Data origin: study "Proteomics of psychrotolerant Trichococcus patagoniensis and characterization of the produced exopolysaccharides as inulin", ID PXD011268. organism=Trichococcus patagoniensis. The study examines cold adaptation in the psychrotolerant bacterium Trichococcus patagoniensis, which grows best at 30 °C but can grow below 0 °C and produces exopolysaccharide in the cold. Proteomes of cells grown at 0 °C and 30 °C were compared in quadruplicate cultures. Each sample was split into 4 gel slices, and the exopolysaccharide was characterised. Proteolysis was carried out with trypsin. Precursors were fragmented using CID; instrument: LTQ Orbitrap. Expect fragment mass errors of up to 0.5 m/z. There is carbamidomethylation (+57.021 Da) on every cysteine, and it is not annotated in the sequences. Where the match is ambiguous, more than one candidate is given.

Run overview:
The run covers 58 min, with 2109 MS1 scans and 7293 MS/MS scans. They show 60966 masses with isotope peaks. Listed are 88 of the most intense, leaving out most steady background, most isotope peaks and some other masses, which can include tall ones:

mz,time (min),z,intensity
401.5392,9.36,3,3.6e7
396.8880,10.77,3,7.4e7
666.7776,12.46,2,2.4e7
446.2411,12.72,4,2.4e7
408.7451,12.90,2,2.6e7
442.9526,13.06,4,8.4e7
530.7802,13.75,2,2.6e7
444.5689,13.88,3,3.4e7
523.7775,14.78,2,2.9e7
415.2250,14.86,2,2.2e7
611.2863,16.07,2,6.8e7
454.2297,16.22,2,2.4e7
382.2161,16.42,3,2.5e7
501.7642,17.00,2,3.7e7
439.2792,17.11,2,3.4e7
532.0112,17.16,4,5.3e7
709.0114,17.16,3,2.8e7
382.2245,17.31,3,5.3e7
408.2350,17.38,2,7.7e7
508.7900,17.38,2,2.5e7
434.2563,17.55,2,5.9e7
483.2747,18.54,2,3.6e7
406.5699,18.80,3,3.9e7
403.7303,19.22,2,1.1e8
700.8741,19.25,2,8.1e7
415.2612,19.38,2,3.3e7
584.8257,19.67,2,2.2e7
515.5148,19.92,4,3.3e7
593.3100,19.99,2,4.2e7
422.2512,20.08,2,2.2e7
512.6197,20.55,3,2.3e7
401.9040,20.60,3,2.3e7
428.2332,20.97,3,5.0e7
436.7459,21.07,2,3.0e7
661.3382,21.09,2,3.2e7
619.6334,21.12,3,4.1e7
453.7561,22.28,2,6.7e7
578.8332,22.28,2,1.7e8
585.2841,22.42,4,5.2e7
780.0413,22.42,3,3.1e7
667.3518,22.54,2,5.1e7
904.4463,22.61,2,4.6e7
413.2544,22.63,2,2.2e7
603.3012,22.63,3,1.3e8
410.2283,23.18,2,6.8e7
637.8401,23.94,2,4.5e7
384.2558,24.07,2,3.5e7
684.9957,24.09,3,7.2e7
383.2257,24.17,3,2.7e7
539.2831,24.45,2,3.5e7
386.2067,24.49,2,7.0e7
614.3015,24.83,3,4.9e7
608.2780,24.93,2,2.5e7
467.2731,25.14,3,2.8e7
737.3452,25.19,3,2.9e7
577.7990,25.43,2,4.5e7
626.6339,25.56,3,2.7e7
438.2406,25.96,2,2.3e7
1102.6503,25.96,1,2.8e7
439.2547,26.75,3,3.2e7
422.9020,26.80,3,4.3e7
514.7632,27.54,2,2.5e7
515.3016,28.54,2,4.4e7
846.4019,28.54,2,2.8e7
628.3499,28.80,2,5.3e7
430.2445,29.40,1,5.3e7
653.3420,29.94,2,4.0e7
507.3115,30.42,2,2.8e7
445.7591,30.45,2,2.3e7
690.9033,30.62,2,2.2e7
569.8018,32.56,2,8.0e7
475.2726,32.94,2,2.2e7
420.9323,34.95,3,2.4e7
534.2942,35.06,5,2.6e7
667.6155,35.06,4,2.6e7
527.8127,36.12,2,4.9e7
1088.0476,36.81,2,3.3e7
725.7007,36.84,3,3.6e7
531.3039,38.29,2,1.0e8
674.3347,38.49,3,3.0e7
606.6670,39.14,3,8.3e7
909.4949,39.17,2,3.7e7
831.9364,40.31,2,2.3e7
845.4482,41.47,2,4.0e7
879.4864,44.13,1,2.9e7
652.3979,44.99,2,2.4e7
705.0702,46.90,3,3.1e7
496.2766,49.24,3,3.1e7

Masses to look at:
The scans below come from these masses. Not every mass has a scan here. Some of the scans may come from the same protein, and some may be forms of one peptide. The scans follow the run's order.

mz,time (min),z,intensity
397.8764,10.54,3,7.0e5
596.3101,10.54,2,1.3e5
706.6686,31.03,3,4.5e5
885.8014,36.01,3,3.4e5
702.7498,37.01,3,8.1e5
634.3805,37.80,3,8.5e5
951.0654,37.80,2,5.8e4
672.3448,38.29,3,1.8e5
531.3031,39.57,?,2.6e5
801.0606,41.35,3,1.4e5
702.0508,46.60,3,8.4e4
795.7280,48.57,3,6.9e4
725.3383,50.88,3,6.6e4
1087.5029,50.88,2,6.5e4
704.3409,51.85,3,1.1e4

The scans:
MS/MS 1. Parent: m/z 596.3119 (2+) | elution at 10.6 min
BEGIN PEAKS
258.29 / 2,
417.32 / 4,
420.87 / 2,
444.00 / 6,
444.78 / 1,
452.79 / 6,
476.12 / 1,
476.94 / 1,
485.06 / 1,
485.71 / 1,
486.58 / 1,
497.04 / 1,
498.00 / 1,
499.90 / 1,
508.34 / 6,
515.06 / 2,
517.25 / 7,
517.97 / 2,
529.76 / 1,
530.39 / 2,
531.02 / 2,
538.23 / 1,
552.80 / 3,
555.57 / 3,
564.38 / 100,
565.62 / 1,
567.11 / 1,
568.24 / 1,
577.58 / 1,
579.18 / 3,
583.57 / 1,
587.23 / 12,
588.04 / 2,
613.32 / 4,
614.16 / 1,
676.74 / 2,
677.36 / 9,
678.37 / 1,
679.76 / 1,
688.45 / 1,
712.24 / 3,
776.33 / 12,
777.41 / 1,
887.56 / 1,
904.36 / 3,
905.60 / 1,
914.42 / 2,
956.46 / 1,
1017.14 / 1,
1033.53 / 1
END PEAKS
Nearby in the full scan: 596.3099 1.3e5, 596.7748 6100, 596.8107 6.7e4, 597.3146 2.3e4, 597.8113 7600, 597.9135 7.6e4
Putative peptide: SAEQVM[+15.9949]INKR [almost certain]
Source protein: LysM repeat protein (C8U37_10770, A0A2T5ILI9)
Assigned peaks: y3 417.32, y7²⁺ 452.79, y8-H2O²⁺ 508.34, b5 515.06, y8²⁺ 517.25, y4 530.39, y9²⁺ 552.80, precursor-H2O²⁺ 587.23, y5 677.36, y5+i 678.37, y6 776.33, y6+i 777.41, y7 904.36

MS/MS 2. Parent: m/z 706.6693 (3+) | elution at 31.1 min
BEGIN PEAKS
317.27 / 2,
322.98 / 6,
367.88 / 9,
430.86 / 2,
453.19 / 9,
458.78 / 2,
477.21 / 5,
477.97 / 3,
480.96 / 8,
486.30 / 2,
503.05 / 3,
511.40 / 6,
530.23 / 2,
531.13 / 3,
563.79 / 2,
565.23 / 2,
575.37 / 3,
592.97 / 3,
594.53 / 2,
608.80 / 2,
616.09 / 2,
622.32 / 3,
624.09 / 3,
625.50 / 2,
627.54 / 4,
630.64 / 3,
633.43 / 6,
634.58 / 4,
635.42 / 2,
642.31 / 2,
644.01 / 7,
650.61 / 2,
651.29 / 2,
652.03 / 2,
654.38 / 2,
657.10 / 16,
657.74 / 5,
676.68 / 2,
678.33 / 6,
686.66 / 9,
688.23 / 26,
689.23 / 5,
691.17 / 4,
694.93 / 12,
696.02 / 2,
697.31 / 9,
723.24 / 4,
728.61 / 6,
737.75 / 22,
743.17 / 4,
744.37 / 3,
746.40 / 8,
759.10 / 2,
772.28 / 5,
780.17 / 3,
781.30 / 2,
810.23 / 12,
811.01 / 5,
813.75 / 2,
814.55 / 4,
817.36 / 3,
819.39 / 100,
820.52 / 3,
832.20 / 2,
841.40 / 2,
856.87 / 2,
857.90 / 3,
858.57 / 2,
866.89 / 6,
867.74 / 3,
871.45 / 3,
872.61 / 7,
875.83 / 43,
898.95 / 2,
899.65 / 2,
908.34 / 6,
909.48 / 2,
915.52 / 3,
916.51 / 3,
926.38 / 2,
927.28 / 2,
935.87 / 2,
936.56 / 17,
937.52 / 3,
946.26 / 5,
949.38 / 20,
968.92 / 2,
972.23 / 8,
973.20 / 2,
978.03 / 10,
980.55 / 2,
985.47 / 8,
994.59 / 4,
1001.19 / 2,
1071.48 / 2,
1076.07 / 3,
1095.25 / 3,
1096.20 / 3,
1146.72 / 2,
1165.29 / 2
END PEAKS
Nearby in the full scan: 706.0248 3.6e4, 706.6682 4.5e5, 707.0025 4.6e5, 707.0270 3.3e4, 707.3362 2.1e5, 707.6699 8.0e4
Putative peptide: YGFIYVDRDNEGNGTLER [almost certain]
Source protein: 6-phospho-beta-glucosidase (C8U37_1176, A0A2T5IF00)
Assigned peaks: b3 367.88, y12-H2O³⁺ or a4 453.19, b4 480.96, y11²⁺ 630.64, b5 644.01, b11²⁺ 686.66, y12²⁺ 688.23, y13²⁺ 737.75, b6 743.17, y14-H2O²⁺ 810.23, y14²⁺ 819.39, y15²⁺ 875.83, y16²⁺ 949.38, y17²⁺ 978.03

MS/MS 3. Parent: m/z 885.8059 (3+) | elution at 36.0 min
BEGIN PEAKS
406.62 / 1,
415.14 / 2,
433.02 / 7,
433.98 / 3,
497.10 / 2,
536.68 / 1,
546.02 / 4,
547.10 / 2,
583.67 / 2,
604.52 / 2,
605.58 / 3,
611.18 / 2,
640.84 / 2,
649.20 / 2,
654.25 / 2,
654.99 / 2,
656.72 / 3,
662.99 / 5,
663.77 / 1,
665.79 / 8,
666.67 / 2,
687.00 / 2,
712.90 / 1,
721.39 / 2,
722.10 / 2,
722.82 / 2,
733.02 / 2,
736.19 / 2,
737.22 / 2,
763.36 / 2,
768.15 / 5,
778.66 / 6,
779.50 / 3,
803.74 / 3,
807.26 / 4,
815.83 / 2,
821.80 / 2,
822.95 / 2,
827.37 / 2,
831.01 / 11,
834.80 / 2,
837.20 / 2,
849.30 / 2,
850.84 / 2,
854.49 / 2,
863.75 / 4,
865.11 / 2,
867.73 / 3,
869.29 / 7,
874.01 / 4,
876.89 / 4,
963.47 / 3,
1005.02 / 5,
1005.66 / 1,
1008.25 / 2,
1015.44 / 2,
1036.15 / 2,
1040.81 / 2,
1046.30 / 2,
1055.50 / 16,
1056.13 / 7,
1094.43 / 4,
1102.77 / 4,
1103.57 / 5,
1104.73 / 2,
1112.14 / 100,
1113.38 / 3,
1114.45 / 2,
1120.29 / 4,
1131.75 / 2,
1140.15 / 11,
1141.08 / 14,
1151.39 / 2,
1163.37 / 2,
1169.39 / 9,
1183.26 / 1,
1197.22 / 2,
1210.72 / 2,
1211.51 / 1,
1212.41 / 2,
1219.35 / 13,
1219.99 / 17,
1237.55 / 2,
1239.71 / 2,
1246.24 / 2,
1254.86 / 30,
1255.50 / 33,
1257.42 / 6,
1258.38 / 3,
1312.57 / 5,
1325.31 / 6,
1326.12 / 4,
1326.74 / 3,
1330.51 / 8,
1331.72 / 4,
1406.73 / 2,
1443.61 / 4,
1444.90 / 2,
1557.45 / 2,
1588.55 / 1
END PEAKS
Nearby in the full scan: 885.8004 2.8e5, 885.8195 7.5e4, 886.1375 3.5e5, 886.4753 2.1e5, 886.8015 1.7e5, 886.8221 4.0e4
Putative peptide: SKYVGSVNLTYIPLSEKETIGGTAQ [almost certain]
Source protein: Citrate synthase (C8U37_101224, A0A2T5IRC6)
Assigned peaks: y5 433.02, y6 546.02, y6+i 547.10, y13²⁺ 665.79, b7 721.39, y15²⁺ 803.74, b24-H2O³⁺ 831.01, b18²⁺ 1005.02, y10-H2O 1015.44, b19²⁺ 1055.50, b20²⁺ 1112.14, y11 1120.29, b21²⁺ 1141.08, b22²⁺ 1169.39, b11 1212.41, b23²⁺ 1219.99, b24²⁺ 1255.50, y13 1330.51, y14 1443.61

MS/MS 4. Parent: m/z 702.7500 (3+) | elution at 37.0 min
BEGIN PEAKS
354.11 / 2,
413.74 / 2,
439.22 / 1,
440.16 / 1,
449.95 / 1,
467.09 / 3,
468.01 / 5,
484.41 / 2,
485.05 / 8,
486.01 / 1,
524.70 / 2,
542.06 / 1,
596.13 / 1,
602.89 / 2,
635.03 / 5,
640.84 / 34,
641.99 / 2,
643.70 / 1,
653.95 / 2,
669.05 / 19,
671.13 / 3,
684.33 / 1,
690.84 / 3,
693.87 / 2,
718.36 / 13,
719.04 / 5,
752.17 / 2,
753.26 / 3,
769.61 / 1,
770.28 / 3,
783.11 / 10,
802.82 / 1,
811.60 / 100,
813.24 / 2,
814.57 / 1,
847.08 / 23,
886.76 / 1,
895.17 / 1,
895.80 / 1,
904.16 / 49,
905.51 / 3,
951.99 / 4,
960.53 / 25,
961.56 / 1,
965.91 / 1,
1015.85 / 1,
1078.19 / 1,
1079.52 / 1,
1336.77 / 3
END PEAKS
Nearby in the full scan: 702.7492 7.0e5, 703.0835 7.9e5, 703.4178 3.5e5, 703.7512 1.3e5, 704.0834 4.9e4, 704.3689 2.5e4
Putative peptide: SVINAGEVPATARPVLLGITK [highly likely]
Source protein: DNA-directed RNA polymerase subunit beta' (rpoC, A0A2T5IJC0)
Assigned peaks: b5-H2O 467.09, b5-NH3 468.01, b5 485.05, b5+i 486.01, y19³⁺ 640.84, y13²⁺ 669.05, b7 671.13, y14²⁺ 718.36, b8-NH3 753.26, b8 770.28, y15²⁺ 783.11, y16²⁺ 811.60, y17²⁺ 847.08, y18²⁺ 904.16, y19²⁺ 960.53, y13 1336.77

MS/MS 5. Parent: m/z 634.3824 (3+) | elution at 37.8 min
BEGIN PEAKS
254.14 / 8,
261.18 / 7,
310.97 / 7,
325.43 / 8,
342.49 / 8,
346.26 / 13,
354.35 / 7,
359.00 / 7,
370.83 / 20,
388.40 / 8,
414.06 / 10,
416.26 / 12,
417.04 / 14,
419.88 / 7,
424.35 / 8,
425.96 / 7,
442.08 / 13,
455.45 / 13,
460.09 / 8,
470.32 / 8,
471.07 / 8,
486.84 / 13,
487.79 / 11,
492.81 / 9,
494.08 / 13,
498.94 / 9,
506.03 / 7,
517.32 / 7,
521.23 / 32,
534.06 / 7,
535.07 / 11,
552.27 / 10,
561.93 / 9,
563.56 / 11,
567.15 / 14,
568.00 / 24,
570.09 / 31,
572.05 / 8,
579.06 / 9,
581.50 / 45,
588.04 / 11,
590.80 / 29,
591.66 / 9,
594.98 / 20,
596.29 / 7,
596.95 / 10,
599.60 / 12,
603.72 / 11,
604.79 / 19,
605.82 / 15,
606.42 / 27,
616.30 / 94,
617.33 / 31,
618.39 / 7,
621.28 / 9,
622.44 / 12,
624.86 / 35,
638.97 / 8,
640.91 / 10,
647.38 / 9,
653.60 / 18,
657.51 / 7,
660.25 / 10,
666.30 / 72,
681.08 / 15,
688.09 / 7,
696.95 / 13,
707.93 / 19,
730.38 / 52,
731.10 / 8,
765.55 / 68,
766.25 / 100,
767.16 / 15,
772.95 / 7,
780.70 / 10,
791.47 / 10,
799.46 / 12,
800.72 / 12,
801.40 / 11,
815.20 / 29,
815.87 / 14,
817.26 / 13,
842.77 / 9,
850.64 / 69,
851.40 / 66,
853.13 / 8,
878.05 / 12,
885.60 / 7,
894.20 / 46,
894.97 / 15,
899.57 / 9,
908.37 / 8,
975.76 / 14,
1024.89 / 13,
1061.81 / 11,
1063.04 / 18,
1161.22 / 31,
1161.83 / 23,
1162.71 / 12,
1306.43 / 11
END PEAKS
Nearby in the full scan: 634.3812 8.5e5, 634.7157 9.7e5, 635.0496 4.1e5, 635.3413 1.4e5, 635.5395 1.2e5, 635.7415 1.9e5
Putative peptide: ISAVAQAVPVGSILTPHLK [almost certain]
Source protein: Bifunctional NAD(P)H-hydrate repair enzyme (nnrE, A0A2T5IPM2)
Assigned peaks: y6²⁺ 354.35, b4 370.83, b5 442.08, y4 494.08, b6 570.09, y11-H2O²⁺ 572.05, y11²⁺ 581.50, y5 594.98, b7 640.91, b14²⁺ 653.60, y13²⁺ 666.30, y14²⁺ 730.38, y15²⁺ 766.25, y16²⁺ 815.20, y17²⁺ 850.64, b18²⁺ 878.05, y18²⁺ 894.20, y8 908.37, y11 1161.22, b14 1306.43

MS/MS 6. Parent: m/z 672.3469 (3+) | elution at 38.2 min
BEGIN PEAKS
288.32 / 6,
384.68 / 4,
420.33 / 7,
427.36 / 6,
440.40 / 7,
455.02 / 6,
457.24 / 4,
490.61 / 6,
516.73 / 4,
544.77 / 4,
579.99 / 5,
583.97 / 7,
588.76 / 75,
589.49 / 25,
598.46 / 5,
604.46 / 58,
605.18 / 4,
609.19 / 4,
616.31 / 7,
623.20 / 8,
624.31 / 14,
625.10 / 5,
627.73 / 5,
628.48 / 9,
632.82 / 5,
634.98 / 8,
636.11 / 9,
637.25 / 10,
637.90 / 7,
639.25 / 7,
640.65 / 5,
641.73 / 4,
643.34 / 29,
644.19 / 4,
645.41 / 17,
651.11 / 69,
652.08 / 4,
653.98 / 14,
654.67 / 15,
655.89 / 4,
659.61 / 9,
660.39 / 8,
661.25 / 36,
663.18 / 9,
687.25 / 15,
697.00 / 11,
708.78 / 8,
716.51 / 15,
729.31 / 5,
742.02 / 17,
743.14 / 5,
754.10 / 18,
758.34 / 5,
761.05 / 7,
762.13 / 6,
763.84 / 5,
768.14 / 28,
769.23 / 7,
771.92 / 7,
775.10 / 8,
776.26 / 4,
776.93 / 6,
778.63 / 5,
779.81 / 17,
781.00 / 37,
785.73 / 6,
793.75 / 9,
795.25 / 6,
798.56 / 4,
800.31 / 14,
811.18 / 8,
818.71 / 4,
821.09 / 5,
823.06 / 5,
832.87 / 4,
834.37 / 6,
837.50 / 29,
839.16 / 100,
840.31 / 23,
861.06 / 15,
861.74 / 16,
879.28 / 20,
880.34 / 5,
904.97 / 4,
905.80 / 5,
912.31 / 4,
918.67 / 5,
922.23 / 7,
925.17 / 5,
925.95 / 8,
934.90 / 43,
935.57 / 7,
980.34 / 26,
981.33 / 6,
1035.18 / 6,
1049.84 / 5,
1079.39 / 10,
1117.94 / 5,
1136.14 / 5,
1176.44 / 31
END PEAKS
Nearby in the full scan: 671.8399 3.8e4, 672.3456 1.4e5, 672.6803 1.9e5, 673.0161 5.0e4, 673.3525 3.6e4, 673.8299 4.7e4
Putative peptide: M[+15.9949]GHIELAAPVTHVWYFK [almost certain]
Source protein: DNA-directed RNA polymerase subunit beta' (rpoC, A0A2T5IJC0)
Assigned peaks: b4 455.02, b5 583.97, y9²⁺ 588.76, y15³⁺ 604.46, y10²⁺ 624.31, b12²⁺ 637.25, y4 643.34, y4+i 644.19, y11²⁺ 659.61, b13²⁺ 687.25, b6 697.00, y12²⁺ 716.51, y5 742.02, y5+i 743.14, b7 768.14, b7+i 769.23, b14²⁺ 779.81, y13²⁺ 781.00, y14²⁺ 837.50, b8 839.16, b8+i 840.31, b15²⁺ 861.74, y6 879.28, y6+i 880.34, b16²⁺ or y16²⁺ 934.90, y7 980.34, y7+i 981.33, y8 1079.39, y9 1176.44

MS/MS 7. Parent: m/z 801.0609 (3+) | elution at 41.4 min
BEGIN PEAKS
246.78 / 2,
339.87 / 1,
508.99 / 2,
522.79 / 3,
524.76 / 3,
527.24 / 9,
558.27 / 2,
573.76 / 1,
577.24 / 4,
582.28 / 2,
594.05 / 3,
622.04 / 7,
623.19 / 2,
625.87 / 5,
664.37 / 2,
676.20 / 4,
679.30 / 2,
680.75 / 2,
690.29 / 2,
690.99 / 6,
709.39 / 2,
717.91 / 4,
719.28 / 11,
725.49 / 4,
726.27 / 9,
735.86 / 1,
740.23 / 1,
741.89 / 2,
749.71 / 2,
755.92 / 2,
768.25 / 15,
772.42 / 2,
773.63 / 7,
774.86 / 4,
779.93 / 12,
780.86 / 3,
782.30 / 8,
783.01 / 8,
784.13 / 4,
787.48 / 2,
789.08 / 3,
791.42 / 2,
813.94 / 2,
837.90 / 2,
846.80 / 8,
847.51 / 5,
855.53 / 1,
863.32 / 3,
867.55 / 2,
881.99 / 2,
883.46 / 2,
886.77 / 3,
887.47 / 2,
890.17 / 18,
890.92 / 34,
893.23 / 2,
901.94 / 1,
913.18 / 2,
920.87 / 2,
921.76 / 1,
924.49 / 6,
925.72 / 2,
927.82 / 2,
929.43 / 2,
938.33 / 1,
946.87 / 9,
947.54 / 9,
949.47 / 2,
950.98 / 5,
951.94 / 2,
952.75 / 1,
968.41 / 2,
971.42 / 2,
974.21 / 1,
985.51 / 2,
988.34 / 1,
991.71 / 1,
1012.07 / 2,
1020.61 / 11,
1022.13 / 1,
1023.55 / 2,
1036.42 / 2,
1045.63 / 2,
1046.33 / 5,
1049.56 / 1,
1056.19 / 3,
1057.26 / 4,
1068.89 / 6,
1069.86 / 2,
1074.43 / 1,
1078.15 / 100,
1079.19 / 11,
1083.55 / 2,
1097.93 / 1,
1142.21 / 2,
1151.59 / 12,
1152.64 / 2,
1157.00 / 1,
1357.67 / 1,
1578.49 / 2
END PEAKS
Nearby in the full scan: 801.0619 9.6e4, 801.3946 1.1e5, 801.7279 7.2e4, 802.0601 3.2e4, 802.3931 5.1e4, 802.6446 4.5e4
Putative peptide: VFDM[+15.9949]LSEIAESDTRDVPGYLK [almost certain]
Source protein: Citrate synthase (C8U37_101224, A0A2T5IRC6)
Assigned peaks: b4 508.99, y9²⁺ 524.76, y5 577.24, b5 622.04, b5+i 623.19, y6 676.20, y13²⁺ 726.27, y20³⁺ 768.25, y14²⁺ 782.30, y15²⁺ 846.80, b15²⁺ 863.32, y16²⁺ 890.92, y8-H2O 929.43, y17²⁺ 946.87, y8 947.54, y18²⁺ 1020.61, y19-H2O²⁺ 1068.89, y19²⁺ 1078.15, y20²⁺ or b10 1151.59

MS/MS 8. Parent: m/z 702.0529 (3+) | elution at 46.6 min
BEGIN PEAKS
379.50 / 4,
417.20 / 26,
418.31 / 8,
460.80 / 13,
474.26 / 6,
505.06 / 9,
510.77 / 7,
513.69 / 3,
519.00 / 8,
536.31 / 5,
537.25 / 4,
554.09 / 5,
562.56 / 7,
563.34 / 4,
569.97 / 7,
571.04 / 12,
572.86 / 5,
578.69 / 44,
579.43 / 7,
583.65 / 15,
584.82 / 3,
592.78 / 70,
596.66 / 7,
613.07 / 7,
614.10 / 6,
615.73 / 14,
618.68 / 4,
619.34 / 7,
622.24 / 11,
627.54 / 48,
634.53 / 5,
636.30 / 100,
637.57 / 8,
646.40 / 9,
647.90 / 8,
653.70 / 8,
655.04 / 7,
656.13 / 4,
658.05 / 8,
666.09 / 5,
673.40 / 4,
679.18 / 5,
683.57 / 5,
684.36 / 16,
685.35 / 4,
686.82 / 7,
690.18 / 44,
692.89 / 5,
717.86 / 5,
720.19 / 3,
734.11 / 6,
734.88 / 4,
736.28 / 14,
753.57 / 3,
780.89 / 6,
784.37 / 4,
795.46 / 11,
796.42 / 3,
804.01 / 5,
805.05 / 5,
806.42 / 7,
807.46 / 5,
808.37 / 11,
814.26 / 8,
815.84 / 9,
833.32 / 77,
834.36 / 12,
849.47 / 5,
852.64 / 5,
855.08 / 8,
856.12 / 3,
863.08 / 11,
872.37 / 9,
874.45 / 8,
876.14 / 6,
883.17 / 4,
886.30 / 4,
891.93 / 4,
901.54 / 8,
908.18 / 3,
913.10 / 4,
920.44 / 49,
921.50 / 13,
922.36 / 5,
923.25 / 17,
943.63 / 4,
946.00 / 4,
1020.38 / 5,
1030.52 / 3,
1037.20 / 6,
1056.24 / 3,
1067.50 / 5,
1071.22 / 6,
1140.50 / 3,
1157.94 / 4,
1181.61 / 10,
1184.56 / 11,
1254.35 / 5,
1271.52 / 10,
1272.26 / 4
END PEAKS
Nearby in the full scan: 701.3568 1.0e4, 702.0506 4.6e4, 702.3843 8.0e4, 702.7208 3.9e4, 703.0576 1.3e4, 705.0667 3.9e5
Putative peptide: LQHVFGIQNFSPVYLVSR [almost certain]
Source protein: Probable tRNA sulfurtransferase (thiI, A0A2T5IR58)
Assigned peaks: y7²⁺ 417.20, y8²⁺ 460.80, y4 474.26, b10-H2O²⁺ 583.65, b10²⁺ 592.78, b11²⁺ 636.30, y11-H2O²⁺ 646.40, y6 736.28, b7 795.46, b7+i 796.42, b14²⁺ 815.84, y7 833.32, y7+i 834.36, b15²⁺ 872.37, y8 920.44, y8+i 921.50, y9 1067.50, y10 1181.61, b10 1184.56, b11 1271.52

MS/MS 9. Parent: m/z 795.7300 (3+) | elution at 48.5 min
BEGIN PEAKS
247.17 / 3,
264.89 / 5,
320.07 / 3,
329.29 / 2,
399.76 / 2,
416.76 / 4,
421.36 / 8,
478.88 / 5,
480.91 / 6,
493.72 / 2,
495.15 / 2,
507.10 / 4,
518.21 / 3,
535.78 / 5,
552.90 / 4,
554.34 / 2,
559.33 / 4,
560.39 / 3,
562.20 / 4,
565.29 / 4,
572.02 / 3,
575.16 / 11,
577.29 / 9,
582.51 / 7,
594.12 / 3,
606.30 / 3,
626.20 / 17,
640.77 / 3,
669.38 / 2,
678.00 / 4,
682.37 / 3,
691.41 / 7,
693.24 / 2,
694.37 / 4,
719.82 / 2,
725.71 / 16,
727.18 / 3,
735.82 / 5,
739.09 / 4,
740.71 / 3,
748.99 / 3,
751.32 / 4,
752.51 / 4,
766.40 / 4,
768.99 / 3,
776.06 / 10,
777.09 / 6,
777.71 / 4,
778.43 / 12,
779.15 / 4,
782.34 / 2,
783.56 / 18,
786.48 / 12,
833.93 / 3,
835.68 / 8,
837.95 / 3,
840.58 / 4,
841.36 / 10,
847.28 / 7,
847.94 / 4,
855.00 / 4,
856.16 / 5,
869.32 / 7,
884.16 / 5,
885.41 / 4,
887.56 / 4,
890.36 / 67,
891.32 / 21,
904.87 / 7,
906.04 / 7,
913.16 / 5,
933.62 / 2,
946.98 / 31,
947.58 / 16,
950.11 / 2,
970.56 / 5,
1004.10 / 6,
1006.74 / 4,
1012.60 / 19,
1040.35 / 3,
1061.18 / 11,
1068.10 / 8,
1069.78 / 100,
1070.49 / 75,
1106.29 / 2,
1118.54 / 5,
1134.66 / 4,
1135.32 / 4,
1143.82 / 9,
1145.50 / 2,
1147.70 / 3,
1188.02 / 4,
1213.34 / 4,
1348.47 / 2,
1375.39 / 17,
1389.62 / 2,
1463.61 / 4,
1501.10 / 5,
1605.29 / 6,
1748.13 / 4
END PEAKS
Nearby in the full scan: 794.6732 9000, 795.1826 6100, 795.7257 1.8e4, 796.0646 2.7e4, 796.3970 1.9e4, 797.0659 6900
Against scan 7, this peptide measures about 15.99 Da lighter. The peaks in common include scan 7's y5, y8 and y17²⁺. Moved by the same mass, divided by the ion's charge: scan 7's b5 to 606.30, y18²⁺ to 1012.60, y19²⁺ to 1069.78.
Putative peptide: VFDMLSEIAESDTRDVPGYLK [almost certain]
Source protein: Citrate synthase (C8U37_101224, A0A2T5IRC6)
Assigned peaks: b2 247.17, y5 577.29, y10²⁺ 582.51, b5 606.30, b6 693.24, y13²⁺ 725.71, y16²⁺ 890.36, y17²⁺ 946.98, y8 947.58, y18²⁺ 1012.60, y19-H2O²⁺ 1061.18, y19²⁺ 1069.78, y20²⁺ 1143.82

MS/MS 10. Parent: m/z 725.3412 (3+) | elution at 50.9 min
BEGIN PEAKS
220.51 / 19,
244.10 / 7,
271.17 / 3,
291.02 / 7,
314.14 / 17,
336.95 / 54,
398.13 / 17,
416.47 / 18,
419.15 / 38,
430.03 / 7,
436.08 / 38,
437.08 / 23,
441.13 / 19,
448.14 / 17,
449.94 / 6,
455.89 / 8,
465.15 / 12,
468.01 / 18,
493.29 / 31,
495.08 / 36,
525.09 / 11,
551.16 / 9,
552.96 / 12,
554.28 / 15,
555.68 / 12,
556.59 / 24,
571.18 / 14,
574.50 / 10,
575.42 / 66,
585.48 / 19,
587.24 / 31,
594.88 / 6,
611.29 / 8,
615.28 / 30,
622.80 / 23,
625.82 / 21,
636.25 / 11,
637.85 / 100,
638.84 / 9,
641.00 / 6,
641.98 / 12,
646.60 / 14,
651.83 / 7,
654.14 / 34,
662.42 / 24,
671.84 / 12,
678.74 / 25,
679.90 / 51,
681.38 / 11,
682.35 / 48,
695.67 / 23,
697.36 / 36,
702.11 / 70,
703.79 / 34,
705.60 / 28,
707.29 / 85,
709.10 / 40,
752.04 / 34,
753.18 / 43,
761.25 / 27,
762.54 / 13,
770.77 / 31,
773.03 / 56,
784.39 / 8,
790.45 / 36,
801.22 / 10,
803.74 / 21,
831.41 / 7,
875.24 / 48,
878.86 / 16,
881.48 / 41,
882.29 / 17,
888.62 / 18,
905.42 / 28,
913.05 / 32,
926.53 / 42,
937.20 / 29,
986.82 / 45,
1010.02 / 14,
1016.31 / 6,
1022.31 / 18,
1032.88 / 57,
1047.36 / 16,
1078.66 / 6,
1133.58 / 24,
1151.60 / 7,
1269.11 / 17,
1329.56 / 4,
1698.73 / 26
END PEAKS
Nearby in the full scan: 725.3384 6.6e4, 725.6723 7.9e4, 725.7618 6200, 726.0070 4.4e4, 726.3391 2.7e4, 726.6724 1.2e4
Putative peptide: TTVSLLGVFDPYAEDM[+15.9949]DER [highly likely]
Source protein: Citrate synthase (C8U37_101224, A0A2T5IRC6)
Assigned peaks: y3 419.15, y7²⁺ 441.13, y9²⁺ 571.18, b6 615.28, y5 681.38, y11²⁺ 702.11, y12²⁺ 752.04, b16²⁺ 878.86, y7 881.48, y7+i 882.29, y16²⁺ 937.20, y17²⁺ 986.82

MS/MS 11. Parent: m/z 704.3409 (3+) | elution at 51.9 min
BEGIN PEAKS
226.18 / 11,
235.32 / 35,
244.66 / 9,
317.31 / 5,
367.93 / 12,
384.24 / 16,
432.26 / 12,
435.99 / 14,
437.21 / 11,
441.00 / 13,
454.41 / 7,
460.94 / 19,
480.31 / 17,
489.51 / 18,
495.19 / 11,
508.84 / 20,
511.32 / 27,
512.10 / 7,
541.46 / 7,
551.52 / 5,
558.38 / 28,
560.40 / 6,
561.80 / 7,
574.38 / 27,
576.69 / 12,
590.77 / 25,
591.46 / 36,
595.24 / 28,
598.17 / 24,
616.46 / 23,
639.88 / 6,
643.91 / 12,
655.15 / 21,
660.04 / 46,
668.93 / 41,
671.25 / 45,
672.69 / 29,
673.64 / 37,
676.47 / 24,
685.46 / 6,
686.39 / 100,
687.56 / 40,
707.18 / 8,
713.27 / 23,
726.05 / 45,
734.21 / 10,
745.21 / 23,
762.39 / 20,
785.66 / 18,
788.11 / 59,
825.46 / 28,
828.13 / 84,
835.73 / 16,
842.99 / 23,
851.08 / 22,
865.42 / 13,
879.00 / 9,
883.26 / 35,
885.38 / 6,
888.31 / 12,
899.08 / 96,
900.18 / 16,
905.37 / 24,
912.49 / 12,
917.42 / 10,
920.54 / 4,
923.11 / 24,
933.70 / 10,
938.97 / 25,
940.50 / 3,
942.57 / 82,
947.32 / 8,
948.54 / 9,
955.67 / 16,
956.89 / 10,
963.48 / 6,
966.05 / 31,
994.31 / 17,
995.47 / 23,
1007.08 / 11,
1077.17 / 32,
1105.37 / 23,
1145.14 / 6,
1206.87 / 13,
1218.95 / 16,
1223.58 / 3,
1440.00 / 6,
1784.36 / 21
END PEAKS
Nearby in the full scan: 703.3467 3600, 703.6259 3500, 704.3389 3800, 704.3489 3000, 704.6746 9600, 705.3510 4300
Putative peptide: NLVDVEAFEQDWNAYVAK [highly likely]
Source protein: Carbohydrate ABC transporter substrate-binding protein (CUT1 family) (C8U37_11028, A0A2T5IJY1)
Assigned peaks: y3 317.31, y4 480.31, b5 541.46, y5 551.52, y14²⁺ 835.73, b8 888.31, y16²⁺ 942.57, b16²⁺ 947.32, y8-H2O 948.54, y10 1223.58

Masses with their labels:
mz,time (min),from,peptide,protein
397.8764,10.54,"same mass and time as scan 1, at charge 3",SAEQVM[+15.9949]INKR,LysM repeat protein (A0A2T5ILI9)
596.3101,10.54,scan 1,SAEQVM[+15.9949]INKR,LysM repeat protein (A0A2T5ILI9)
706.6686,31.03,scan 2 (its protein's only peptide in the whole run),YGFIYVDRDNEGNGTLER,6-phospho-beta-glucosidase (A0A2T5IF00) (rests on one peptide)
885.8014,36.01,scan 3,SKYVGSVNLTYIPLSEKETIGGTAQ,Citrate synthase (A0A2T5IRC6)
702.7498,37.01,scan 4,SVINAGEVPATARPVLLGITK,rpoC
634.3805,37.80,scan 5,ISAVAQAVPVGSILTPHLK,nnrE
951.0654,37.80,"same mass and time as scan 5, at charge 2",ISAVAQAVPVGSILTPHLK,nnrE
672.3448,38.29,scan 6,M[+15.9949]GHIELAAPVTHVWYFK,rpoC
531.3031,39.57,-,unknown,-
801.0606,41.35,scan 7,VFDM[+15.9949]LSEIAESDTRDVPGYLK,Citrate synthase (A0A2T5IRC6)
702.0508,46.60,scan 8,LQHVFGIQNFSPVYLVSR,thiI
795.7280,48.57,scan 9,VFDMLSEIAESDTRDVPGYLK,Citrate synthase (A0A2T5IRC6)
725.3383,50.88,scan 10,TTVSLLGVFDPYAEDM[+15.9949]DER,Citrate synthase (A0A2T5IRC6)
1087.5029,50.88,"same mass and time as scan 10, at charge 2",TTVSLLGVFDPYAEDM[+15.9949]DER,Citrate synthase (A0A2T5IRC6)
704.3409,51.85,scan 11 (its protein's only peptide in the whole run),NLVDVEAFEQDWNAYVAK,Carbohydrate ABC transporter substrate-binding protein (CUT1 family) (A0A2T5IJY1) (rests on one peptide)

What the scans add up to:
- Scans 3, 7, 9 and 10: 3 peptides of Citrate synthase (C8U37_101224, A0A2T5IRC6). These scans cover residues 97-115, 226-246 and 358-382 of its 382 residues.
- Scans 4 and 6: 2 peptides of DNA-directed RNA polymerase subunit beta' (rpoC, A0A2T5IJC0). These scans cover residues 92-108 and 1106-1126 of its 1214 residues.